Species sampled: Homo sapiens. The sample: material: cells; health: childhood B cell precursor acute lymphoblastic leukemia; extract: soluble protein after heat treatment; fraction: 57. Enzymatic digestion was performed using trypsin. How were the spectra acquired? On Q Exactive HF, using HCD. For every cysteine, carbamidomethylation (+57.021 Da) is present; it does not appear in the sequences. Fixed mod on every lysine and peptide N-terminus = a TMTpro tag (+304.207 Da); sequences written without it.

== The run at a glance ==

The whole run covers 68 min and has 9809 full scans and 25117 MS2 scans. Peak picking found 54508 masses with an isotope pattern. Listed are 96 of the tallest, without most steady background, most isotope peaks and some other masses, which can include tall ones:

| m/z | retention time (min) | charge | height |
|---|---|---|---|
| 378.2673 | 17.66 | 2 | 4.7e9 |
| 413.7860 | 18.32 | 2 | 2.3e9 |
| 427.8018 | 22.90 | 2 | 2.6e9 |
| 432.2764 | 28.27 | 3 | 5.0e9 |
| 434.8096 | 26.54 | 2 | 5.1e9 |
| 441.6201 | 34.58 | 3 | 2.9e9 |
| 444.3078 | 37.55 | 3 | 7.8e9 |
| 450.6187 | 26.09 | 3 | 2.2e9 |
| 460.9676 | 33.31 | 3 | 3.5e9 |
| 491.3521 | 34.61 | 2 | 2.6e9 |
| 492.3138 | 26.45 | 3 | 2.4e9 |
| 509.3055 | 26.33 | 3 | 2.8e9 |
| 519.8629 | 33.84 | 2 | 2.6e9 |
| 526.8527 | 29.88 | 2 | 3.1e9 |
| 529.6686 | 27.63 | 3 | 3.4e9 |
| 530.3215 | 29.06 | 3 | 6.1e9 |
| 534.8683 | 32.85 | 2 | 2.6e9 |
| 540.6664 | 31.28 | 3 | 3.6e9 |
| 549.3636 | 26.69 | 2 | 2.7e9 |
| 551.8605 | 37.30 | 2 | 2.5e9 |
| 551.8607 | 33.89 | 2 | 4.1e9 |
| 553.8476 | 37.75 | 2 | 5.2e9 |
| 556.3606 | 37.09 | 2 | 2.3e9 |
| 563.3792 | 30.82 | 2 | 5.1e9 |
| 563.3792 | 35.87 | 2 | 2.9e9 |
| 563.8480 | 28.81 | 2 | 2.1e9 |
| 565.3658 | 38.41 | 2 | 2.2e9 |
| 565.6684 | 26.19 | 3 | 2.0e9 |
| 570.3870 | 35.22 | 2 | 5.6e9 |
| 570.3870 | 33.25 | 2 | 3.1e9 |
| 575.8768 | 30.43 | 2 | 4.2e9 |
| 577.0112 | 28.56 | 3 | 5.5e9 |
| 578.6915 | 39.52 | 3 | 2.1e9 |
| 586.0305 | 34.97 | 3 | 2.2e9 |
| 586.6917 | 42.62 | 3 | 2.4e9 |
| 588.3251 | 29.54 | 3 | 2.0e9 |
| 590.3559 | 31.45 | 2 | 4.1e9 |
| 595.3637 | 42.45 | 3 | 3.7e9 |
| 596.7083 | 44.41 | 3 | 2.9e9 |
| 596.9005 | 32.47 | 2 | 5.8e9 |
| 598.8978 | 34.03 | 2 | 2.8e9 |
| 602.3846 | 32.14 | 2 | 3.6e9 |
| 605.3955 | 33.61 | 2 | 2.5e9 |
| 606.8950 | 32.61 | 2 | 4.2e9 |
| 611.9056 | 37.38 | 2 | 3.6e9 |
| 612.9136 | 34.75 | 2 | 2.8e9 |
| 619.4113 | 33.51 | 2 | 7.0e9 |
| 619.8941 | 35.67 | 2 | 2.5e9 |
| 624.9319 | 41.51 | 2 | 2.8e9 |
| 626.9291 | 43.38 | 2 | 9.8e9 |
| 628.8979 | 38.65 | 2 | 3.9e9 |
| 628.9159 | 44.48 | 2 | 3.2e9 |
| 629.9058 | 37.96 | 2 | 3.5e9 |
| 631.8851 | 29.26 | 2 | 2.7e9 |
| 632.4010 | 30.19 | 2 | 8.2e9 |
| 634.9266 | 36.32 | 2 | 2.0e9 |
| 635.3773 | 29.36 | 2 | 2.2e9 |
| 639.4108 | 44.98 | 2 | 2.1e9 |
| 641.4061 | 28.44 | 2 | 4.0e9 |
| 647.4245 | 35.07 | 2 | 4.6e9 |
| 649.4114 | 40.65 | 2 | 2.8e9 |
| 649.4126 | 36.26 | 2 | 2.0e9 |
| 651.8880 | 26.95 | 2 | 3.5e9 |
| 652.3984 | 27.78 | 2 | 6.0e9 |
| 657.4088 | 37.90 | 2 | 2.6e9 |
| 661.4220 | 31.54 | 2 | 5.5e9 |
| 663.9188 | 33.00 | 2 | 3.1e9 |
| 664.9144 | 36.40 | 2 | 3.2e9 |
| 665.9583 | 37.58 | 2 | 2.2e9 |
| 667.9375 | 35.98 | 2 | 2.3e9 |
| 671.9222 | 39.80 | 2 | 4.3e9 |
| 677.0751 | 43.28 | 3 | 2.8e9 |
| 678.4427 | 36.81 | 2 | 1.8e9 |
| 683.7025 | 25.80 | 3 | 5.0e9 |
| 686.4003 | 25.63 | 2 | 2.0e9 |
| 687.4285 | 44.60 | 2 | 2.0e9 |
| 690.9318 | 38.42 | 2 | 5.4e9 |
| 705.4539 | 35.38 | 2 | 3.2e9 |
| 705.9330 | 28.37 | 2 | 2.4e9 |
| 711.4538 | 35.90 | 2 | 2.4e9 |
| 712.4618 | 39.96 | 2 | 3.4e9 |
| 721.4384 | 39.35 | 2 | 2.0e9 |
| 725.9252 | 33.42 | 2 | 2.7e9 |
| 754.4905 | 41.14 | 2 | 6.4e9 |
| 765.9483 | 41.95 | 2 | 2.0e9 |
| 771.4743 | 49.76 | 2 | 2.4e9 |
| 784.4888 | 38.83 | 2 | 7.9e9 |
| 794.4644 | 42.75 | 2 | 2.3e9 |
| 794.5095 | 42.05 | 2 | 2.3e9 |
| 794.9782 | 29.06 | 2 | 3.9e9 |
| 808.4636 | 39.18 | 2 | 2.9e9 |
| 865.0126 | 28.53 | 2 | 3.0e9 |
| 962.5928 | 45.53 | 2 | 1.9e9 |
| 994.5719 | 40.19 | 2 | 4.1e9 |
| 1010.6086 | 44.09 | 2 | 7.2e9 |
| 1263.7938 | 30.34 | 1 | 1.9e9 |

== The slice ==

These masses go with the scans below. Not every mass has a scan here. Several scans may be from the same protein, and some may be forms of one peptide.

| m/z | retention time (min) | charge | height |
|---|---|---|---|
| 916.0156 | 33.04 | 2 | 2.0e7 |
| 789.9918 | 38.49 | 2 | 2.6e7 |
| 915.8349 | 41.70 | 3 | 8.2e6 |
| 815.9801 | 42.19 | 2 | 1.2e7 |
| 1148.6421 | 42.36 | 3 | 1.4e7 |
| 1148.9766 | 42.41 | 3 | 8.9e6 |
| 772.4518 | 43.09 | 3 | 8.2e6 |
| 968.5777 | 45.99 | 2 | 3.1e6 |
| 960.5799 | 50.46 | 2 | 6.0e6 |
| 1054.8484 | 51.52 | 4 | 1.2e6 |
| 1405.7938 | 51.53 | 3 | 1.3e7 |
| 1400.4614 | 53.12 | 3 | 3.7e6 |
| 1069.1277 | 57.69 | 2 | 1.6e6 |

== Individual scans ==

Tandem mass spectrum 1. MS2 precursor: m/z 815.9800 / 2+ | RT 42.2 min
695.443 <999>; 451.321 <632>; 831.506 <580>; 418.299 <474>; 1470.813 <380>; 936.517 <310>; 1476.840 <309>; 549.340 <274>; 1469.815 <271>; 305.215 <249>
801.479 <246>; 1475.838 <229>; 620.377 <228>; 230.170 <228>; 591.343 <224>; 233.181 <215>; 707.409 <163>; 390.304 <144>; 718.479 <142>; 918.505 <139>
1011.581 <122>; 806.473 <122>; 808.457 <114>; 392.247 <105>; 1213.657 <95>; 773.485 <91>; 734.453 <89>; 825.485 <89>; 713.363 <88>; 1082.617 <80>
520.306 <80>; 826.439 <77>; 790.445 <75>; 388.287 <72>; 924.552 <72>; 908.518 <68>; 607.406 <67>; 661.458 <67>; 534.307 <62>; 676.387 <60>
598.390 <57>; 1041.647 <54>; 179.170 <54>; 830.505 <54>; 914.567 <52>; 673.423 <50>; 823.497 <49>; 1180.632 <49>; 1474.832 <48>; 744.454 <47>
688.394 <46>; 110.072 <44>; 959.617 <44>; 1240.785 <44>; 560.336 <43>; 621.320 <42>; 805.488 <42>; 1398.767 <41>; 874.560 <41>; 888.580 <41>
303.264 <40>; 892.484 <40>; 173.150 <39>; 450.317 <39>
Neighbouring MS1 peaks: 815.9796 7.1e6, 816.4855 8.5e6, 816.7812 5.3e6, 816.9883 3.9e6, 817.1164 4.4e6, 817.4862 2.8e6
Ranking: {"LMASTQPFK": "99%"}
Matched peaks:
305.215	whole tag
390.304	a1
418.299	b1
451.321	y1
549.340	b2
598.390	y2
620.377	b3
695.443	y3
707.409	b4
790.445	b5-18
805.488	y4-18
806.473	y4-17
808.457	b5
823.497	y4
908.518	a6
918.505	b6-18
924.552	y5
936.517	b6
1011.581	y6
1082.617	y7
1180.632	b8
1213.657	y8

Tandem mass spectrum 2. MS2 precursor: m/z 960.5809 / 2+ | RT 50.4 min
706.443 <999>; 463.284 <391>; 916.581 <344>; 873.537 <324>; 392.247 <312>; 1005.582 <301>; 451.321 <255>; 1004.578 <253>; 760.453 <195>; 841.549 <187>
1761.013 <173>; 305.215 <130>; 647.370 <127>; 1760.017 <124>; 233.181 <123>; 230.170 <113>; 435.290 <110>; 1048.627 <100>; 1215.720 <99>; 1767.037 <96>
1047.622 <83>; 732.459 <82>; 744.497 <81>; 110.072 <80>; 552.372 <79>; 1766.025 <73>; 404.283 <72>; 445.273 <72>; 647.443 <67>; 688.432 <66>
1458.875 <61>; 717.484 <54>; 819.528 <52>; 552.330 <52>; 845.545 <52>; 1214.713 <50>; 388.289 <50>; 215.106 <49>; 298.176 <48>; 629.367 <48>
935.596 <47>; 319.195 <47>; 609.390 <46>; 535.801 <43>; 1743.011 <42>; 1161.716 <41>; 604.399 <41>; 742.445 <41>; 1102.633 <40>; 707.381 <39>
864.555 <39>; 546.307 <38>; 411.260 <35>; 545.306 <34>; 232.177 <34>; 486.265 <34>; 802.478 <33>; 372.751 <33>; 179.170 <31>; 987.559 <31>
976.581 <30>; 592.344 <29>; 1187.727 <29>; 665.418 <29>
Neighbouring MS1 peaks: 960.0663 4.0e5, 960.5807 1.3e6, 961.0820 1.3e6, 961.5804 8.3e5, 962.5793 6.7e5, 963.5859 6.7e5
Ranking: {"SAPSLLMPLPGTK": "99%"}
Matched peaks:
298.176	PSL internal
305.215	whole tag
392.247	b1
411.260	PSLL internal
435.290	a2
445.273	b2-18
451.321	y1
463.284	b2
552.372	y2
609.390	y3
647.370	b4
688.432	y4-18
706.443	y4
732.459	a5
742.445	b5-18
760.453	b5
819.528	y5
845.545	a6
873.537	b6
916.581	y6
976.581	a7
1004.578	b7
1005.582	b7 M+1
1047.622	y7
1048.627	y7 M+1
1214.713	b9

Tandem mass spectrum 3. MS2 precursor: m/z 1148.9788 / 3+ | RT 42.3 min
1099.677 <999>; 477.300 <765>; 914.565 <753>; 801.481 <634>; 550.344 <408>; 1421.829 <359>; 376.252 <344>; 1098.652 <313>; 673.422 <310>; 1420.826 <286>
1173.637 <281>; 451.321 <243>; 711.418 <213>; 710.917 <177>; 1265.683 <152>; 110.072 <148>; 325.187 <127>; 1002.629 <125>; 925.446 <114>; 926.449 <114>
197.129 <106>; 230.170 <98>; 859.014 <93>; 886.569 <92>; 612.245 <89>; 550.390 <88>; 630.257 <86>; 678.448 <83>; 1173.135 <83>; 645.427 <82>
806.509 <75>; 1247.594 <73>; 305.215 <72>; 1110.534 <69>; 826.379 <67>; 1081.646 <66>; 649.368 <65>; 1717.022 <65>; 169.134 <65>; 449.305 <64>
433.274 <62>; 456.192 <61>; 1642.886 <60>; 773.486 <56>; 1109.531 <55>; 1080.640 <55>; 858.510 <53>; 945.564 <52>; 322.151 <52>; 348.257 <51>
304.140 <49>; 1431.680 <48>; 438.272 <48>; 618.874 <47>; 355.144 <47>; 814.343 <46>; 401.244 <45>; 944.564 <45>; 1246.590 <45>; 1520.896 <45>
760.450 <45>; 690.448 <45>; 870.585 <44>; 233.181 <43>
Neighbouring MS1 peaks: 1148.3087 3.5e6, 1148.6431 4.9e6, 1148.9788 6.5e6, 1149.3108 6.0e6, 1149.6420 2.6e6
Ranking: {"ATPVQLPSPPCTSSPVVPSHPPVQQVK as its M+2 isotope": "99%"}
Matched peaks:
110.072	imm H
169.134	PV-28 internal
197.129	PV internal
304.140	PSH-18 internal
305.215	whole tag
322.151	PSH internal
325.187	PVQ internal
348.257	a1
355.144	PPC internal
376.252	b1
438.272	PVQL internal
449.305	a2
451.321	y1
456.192	PPCT internal
477.300	b2
550.344	y7(2+)
550.390	y2
618.874	y8(2+)
630.257	PPCTSS internal
645.427	a4
649.368	PPVQQV internal
673.422	b4
678.448	y3
710.917	y10(2+)
711.418	y10(2+) M+1
760.450	y11(2+)
773.486	a5
801.481	b5
806.509	y4
858.510	y13(2+)
859.014	y13(2+) M+1
886.569	a6
914.565	b6
1002.629	y6
1080.640	b8-18
1081.646	b8-18 M+1
1098.652	b8
1099.677	y7
1173.135	y19(2+)
1173.637	y19(2+) M+1
1420.826	y10
1421.829	y10 M+1

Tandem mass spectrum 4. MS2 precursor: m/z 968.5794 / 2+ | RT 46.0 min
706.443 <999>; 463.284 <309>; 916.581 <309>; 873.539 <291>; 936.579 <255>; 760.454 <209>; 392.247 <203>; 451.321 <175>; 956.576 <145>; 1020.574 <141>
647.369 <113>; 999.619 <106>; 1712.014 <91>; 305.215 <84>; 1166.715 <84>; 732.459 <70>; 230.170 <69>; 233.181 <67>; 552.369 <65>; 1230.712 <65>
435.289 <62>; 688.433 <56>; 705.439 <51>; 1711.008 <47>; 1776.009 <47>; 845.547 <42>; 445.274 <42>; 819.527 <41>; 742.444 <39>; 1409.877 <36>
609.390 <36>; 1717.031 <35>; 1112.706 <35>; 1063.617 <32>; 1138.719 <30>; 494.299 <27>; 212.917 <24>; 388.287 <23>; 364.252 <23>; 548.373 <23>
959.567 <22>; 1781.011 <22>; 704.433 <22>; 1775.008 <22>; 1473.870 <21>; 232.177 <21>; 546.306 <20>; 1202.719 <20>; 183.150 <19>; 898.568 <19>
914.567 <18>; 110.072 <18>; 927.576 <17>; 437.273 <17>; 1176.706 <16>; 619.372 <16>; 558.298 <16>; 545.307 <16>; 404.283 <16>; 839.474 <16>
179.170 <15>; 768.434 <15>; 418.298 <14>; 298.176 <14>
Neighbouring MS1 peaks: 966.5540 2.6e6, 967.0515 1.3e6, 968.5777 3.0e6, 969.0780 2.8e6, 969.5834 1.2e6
Against scan 2, the neutral mass is about 16.00 Da heavier. Recurring here: that scan's b5, b6, y1, y2, y3, y4, y5 and y6. Shifted by that mass: that scan's b7 to 1020.574, b9 to 1230.712, y7 to 1063.617.
Ranking: {"SAPSLLM[Oxidation]PLPGTK": "99%"}
Matched peaks:
298.176	PSL internal
305.215	whole tag
364.252	a1
392.247	b1
435.289	a2
445.274	b2-18
451.321	y1
463.284	b2
552.369	y2
558.298	PSLLM[Oxidation] internal
609.390	y3
619.372	a4
647.369	b4
688.433	y4-18
706.443	y4
732.459	a5
742.444	b5-18
760.454	b5
819.527	y5
845.547	a6
873.539	b6
898.568	y6-18
916.581	y6
936.579	precursor-64(2+)
956.576	b7-64
959.567	precursor-18(2+)
999.619	y7-64
1020.574	b7
1063.617	y7
1112.706	y8-64
1166.715	b9-64
1176.706	y8
1202.719	a9
1230.712	b9
1409.877	y11-64
1473.870	y11

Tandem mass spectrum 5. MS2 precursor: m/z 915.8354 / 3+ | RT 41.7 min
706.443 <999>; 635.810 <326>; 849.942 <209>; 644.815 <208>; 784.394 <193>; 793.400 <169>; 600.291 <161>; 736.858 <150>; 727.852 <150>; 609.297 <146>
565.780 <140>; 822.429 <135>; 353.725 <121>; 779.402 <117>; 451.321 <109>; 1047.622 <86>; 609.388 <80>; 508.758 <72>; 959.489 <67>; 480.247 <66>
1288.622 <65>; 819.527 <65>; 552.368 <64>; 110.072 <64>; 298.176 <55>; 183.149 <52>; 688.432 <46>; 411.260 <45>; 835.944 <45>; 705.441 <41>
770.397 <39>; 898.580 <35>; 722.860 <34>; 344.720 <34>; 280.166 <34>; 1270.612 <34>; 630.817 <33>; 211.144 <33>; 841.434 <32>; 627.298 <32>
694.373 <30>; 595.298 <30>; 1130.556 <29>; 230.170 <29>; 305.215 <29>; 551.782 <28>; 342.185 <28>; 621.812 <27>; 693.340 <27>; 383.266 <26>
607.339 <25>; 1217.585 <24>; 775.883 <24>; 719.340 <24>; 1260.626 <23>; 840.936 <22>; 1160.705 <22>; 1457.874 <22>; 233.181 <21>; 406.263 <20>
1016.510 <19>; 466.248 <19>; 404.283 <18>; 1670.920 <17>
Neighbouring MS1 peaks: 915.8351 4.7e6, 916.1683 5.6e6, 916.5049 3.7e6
Relative to scan 2, the neutral mass is about 825.34 Da heavier. Shared peaks include that scan's y1, y2, y3, y4, y5 and y7. Shifted by that mass: that scan's b1 to 1217.585 (b9 here), b2 to 1288.622 (b10 here).
Ranking: {"TSNSQHGNSAPSLLMPLPGTK": "99%"}
Matched peaks:
110.072	imm H
183.149	PL-28 internal
211.144	PL internal
280.166	PSL-18 internal
298.176	PSL internal
305.215	whole tag
342.185	LMP internal
344.720	y4-18(2+)
353.725	y4(2+)
406.263	b1
411.260	PSLL internal
451.321	y1
480.247	b6(2+)
508.758	b7(2+)
552.368	y2
565.780	b8(2+)
600.291	b9-18(2+)
607.339	b3
609.297	b9(2+)
609.388	y3
635.810	b10-18(2+)
644.815	b10(2+)
688.432	y4-18
693.340	b11(2+)
694.373	b4
706.443	y4
727.852	b12-18(2+)
736.858	b12(2+)
784.394	b13-18(2+)
793.400	b13(2+)
819.527	y5
822.429	b5
840.936	b14-18(2+)
841.434	b14-17(2+)
849.942	b14(2+)
959.489	b6
1016.510	b7
1047.622	y7
1130.556	b8
1160.705	y8
1217.585	b9
1260.626	a10
1270.612	b10-18
1288.622	b10
1457.874	y11

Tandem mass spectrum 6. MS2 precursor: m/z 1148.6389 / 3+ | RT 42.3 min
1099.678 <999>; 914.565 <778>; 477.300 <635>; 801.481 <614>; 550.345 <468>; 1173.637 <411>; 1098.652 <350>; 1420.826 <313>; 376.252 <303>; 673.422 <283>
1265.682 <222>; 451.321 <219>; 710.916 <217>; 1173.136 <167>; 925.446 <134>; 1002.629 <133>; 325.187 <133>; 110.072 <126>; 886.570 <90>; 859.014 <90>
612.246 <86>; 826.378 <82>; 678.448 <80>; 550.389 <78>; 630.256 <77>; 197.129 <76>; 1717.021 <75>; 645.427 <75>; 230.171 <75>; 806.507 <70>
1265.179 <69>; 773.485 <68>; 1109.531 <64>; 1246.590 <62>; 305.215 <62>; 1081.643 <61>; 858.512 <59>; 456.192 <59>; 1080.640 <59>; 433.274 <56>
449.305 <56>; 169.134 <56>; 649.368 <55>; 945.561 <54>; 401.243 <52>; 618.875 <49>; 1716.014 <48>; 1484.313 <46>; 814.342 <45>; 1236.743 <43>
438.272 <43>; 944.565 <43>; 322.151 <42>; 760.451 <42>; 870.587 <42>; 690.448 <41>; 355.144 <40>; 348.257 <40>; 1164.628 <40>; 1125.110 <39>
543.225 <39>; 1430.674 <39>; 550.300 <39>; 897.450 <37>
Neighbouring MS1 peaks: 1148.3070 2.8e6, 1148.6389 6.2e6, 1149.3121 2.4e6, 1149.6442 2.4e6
Ranking: {"ATPVQLPSPPCTSSPVVPSHPPVQQVK as its M+1 isotope": "99%"}
Matched peaks:
110.072	imm H
169.134	PV-28 internal
197.129	PV internal
305.215	whole tag
322.151	PSH internal
325.187	PVQ internal
348.257	a1
355.144	PPC internal
376.252	b1
438.272	PVQL internal
449.305	a2
451.321	y1
456.192	PPCT internal
477.300	b2
543.225	PPCTS internal
550.300	PPVQQ internal
550.345	y7(2+)
550.389	y2
618.875	y8(2+)
630.256	PPCTSS internal
645.427	a4
649.368	PPVQQV internal
673.422	b4
678.448	y3
710.916	y10(2+)
760.451	y11(2+)
773.485	a5
801.481	b5
806.507	y4
858.512	y13(2+)
859.014	y13(2+) M+1
886.570	a6
914.565	b6
1002.629	y6
1080.640	b8-18
1081.643	b8-18 M+1
1098.652	b8
1099.678	y7
1164.628	y19-17(2+)
1173.136	y19(2+)
1173.637	y19(2+) M+1
1236.743	y8
1265.179	y21(2+)
1265.682	y21(2+) M+1
1420.826	y10
1716.014	y13
1717.021	y13 M+1

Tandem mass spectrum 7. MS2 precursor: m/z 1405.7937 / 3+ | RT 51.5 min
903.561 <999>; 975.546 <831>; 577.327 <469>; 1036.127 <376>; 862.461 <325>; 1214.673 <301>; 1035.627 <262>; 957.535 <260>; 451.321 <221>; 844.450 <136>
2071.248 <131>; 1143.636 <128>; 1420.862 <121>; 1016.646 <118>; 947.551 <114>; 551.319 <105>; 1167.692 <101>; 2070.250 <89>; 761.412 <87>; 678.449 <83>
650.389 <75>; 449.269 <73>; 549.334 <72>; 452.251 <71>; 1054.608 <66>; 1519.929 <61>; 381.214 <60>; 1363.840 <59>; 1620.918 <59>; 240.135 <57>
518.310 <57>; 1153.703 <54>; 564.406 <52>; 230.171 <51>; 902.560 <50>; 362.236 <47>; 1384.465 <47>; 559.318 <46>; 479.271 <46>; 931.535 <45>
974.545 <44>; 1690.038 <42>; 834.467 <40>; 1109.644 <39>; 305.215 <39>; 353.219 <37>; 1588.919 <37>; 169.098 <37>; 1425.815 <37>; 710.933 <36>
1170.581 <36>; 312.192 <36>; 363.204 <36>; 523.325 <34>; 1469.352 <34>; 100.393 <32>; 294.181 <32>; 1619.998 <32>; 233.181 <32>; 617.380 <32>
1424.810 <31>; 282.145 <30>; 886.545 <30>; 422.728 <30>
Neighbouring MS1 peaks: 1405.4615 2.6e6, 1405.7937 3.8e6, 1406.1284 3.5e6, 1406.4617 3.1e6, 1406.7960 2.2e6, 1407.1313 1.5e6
Ranking: {"GSQPSTIPAAPLTTNSGLM[Oxidation]PPSVAVVGPLHIPQNIK as its M+1 isotope": "95%", "GSQPSTIPAAPLTTN[Deamidated]SGLM[Oxidation]PPSVAVVGPLHIPQNIK": "5%"}
Either deamidation, or the instrument picked a heavier isotope.
Matched peaks, assuming the first:
169.098	PA internal
240.135	PAA internal
282.145	PPS internal
294.181	TIP-18 internal
305.215	whole tag
312.192	TIP internal
353.219	IPAA internal
362.236	b1
381.214	PPSV internal
449.269	b2
451.321	y1
452.251	PPSVA internal
549.334	a3
551.319	PAAPLT internal
559.318	b3-18
564.406	y2
577.327	b3
678.449	y3
710.933	y10(2+)
761.412	b5
834.467	a6
844.450	b6-18
862.461	b6
903.561	y5
947.551	a7
957.535	b7-18
975.546	b7
1016.646	y6
1035.627	y17(2+)
1036.127	y17(2+) M+1
1143.636	b9
1153.703	y7
1214.673	b10
1363.840	y9
1420.862	y10
1424.810	b12
1425.815	b12 M+1
1519.929	y11
1690.038	y13
2070.250	y17
2071.248	y17 M+1

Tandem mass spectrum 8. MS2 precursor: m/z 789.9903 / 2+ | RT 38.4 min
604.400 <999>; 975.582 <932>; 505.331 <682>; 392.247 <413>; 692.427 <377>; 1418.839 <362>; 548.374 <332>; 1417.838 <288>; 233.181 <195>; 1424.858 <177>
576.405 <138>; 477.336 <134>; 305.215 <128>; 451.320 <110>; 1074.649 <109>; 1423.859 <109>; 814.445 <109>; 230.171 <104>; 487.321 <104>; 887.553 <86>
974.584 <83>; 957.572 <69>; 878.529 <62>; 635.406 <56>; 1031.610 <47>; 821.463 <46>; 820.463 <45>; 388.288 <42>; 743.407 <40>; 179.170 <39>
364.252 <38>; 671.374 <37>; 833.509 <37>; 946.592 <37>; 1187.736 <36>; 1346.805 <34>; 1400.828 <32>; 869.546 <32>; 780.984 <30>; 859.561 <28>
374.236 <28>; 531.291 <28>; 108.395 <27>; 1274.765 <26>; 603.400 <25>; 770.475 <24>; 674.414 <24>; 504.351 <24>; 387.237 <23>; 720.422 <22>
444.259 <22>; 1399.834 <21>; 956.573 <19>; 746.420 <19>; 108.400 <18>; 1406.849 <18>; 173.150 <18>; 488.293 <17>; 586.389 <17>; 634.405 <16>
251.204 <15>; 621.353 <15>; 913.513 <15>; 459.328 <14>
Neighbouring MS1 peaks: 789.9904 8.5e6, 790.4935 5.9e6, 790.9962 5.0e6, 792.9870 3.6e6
Ranking: no confident match

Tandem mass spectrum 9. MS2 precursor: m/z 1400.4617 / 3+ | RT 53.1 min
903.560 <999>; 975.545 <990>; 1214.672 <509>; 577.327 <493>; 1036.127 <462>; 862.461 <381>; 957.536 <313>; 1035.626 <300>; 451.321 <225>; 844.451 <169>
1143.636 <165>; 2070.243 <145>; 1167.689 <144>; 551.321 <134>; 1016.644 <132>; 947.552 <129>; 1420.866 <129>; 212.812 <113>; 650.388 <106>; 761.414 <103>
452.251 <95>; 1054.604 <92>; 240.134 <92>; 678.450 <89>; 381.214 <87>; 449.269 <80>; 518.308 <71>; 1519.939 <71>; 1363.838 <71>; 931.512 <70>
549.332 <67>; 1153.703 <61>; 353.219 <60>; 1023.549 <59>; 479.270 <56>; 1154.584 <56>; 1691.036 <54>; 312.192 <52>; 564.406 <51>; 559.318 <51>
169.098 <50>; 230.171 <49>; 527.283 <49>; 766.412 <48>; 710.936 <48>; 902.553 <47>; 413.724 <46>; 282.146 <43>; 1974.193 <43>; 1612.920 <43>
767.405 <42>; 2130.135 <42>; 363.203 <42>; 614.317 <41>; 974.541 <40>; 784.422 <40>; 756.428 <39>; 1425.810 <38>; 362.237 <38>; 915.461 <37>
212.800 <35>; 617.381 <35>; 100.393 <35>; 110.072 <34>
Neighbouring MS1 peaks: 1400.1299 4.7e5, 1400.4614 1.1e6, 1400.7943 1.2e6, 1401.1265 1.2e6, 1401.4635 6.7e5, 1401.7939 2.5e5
Ranking: {"GSQPSTIPAAPLTTNSGLMPPSVAVVGPLHIPQNIK as its M+1 isotope": "90%", "GSQPSTIPAAPLTTN[Deamidated]SGLMPPSVAVVGPLHIPQNIK": "10%"}
Either deamidation, or the instrument picked a heavier isotope.
Matched peaks, assuming the first:
110.072	imm H
169.098	PA internal
240.134	PAA internal
282.146	PPS internal
312.192	TIP internal
353.219	IPAA internal
362.237	b1
381.214	PPSV internal
449.269	b2
451.321	y1
452.251	PPSVA internal
527.283	PLTTN internal
549.332	a3
551.321	PAAPLT internal
559.318	b3-18
564.406	y2
577.327	b3
614.317	PLTTNS internal
678.450	y3
710.936	y10(2+)
761.414	b5
844.451	b6-18
862.461	b6
903.560	y5
947.552	a7
957.536	b7-18
975.545	b7
1016.644	y6
1035.626	y17(2+)
1036.127	y17(2+) M+1
1143.636	b9
1153.703	y7
1214.672	b10
1363.838	y9
1420.866	y10
1519.939	y11
2070.243	y17

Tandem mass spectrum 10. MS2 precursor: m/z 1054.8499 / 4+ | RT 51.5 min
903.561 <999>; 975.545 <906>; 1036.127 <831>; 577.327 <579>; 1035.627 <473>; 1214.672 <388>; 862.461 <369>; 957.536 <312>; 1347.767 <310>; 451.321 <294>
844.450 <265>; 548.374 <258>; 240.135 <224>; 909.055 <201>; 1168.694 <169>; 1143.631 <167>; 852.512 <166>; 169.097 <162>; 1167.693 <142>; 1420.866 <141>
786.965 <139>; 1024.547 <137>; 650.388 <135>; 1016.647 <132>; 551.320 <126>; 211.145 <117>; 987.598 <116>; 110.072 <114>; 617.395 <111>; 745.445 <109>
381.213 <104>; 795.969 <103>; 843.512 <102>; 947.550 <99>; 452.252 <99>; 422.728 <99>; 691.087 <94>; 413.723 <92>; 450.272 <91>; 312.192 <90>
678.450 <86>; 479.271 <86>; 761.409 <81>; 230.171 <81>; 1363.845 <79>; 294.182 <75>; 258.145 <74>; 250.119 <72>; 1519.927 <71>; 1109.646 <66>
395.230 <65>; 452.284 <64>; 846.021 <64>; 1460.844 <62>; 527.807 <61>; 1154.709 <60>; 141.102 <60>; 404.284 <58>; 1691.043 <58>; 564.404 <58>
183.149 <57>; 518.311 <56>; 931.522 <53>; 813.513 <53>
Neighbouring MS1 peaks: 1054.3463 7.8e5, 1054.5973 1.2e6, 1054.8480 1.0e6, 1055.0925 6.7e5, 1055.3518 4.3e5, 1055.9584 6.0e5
Ranking: {"GSQPSTIPAAPLTTNSGLM[Oxidation]PPSVAVVGPLHIPQNIK as its M+2 isotope": "85%"}
Matched peaks:
110.072	imm H
141.102	PA-28 internal
169.097	PA internal
183.149	IP-28 internal
211.145	IP internal
240.135	PAA internal
258.145	SGL internal
294.182	TIP-18 internal
312.192	TIP internal
381.213	PPSV internal
450.272	PAAPL internal
451.321	y1
452.252	PPSVA internal
452.284	y5(2+)
551.320	PAAPLT internal
564.404	y2
577.327	b3
678.450	y3
761.409	b5
844.450	b6-18
862.461	b6
903.561	y5
947.550	a7
957.536	b7-18
975.545	b7
1016.647	y6
1035.627	y17(2+)
1036.127	y17(2+) M+1
1143.631	b9
1214.672	b10
1363.845	y9
1420.866	y10
1519.927	y11

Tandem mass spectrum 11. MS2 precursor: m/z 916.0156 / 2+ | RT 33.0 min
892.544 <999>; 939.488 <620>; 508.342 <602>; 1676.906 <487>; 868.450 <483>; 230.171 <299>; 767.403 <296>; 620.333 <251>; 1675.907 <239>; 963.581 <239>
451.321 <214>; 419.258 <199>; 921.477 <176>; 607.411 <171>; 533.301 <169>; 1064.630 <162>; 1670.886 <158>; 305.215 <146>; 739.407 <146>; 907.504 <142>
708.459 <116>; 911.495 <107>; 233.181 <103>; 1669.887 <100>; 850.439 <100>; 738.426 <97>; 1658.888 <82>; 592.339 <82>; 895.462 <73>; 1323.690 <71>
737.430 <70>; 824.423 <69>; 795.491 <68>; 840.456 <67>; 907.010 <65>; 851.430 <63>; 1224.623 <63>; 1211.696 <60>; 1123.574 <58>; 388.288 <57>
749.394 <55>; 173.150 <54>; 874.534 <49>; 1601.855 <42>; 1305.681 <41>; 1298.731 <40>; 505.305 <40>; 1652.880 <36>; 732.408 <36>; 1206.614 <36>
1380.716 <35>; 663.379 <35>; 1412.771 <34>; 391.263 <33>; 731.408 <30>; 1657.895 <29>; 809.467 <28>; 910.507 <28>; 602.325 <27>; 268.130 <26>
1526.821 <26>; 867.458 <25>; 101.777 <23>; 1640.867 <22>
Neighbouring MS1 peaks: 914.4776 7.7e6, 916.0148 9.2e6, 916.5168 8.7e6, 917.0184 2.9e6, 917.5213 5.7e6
Ranking: {"NNSFTAPSTVGK": "99%"}
Matched peaks:
305.215	whole tag
391.263	a1
419.258	b1
451.321	y1
505.305	a2
508.342	y2
533.301	b2
592.339	a3
602.325	b3-18
607.411	y3
620.333	b3
708.459	y4
739.407	a4
749.394	b4-18
767.403	b4
795.491	y5
840.456	a5
850.439	b5-18
851.430	b5-17
868.450	b5
874.534	y6-18
892.544	y6
907.010	precursor-18(2+)
907.504	precursor-17(2+)
911.495	a6
921.477	b6-18
939.488	b6
963.581	y7
1064.630	y8
1123.574	b8
1206.614	b9-18
1211.696	y9
1224.623	b9
1298.731	y10
1305.681	b10-18
1323.690	b10
1380.716	b11
1412.771	y11

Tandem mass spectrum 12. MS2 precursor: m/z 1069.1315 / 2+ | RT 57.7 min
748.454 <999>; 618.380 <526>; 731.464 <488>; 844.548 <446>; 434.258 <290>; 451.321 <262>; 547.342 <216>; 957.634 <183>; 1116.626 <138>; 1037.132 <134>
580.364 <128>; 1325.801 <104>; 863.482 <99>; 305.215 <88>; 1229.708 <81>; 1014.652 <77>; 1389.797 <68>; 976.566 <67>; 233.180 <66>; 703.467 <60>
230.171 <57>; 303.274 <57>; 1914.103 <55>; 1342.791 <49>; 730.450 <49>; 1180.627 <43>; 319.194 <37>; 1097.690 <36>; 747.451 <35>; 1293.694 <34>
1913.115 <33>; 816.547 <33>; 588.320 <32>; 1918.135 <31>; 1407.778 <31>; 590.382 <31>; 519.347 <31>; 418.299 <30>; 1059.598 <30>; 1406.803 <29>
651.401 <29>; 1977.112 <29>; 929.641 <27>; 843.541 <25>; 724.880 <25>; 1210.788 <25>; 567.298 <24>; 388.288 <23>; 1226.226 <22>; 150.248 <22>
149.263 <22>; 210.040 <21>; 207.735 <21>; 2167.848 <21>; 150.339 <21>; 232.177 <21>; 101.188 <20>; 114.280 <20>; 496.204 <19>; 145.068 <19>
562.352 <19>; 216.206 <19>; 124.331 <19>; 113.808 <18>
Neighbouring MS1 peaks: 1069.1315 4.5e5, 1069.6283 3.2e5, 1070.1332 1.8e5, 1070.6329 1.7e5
Ranking: {"ELAILLGM[Oxidation]LDPAEK": "99%"}
Matched peaks:
305.215	whole tag
434.258	b1
451.321	y1
519.347	a2
547.342	b2
562.352	y2-18
580.364	y2
590.382	a3
618.380	b3
651.401	y3
703.467	a4
730.450	y4-18
731.464	b4
748.454	y4
816.547	a5
844.548	b5
863.482	y5
929.641	a6
957.634	b6
976.566	y6
1014.652	b7
1037.132	precursor-64(2+)
1059.598	y7-64
1097.690	b8-64
1116.626	y8-64
1180.627	y8
1229.708	y9-64
1325.801	b10-64
1342.791	y10-64
1389.797	b10
1406.803	y10

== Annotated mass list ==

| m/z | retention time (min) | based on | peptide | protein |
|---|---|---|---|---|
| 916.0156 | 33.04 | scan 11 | NNSFTAPSTVGK | PARN |
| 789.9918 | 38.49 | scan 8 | no label | - |
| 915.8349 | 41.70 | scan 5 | TSNSQHGNSAPSLLMPLPGTK | SYNRG |
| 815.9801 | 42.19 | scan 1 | LMASTQPFK | PARN |
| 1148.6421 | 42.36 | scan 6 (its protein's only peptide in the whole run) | ATPVQLPSPPCTSSPVVPSHPPVQQVK as its M+1 isotope | NCOA6 (rests on one peptide) |
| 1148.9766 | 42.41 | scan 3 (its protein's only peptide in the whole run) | ATPVQLPSPPCTSSPVVPSHPPVQQVK as its M+2 isotope | NCOA6 (rests on one peptide) |
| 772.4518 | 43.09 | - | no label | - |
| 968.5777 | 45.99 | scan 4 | SAPSLLM[Oxidation]PLPGTK | SYNRG |
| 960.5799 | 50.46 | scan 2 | SAPSLLMPLPGTK | SYNRG |
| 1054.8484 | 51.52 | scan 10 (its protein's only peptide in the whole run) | GSQPSTIPAAPLTTNSGLM[Oxidation]PPSVAVVGPLHIPQNIK as its M+2 isotope | NCOA6 (rests on one peptide) |
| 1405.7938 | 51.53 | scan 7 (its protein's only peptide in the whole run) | GSQPSTIPAAPLTTNSGLM[Oxidation]PPSVAVVGPLHIPQNIK as its M+1 isotope | NCOA6 (rests on one peptide) |
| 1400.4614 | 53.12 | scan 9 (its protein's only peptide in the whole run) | GSQPSTIPAAPLTTNSGLMPPSVAVVGPLHIPQNIK as its M+1 isotope | NCOA6 (rests on one peptide) |
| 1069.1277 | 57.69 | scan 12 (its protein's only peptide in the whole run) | ELAILLGM[Oxidation]LDPAEK | PRDX6 (rests on one peptide) |

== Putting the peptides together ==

- Scans 1 and 11: 2 peptides of Poly(A)-specific ribonuclease PARN (PARN, O95453). These scans cover residues 327-335 and 555-566 of its 639 residues.
- Scans 2, 4 and 5: 2 peptides of Synergin gamma (SYNRG, Q9UMZ2). These scans cover residues 486-506 of its 1314 residues.
- Scans 3, 6, 7, 9 and 10: 2 peptides of Nuclear receptor coactivator 6 (NCOA6, Q14686). These scans cover residues 1672-1707 and 1738-1764 of its 2063 residues.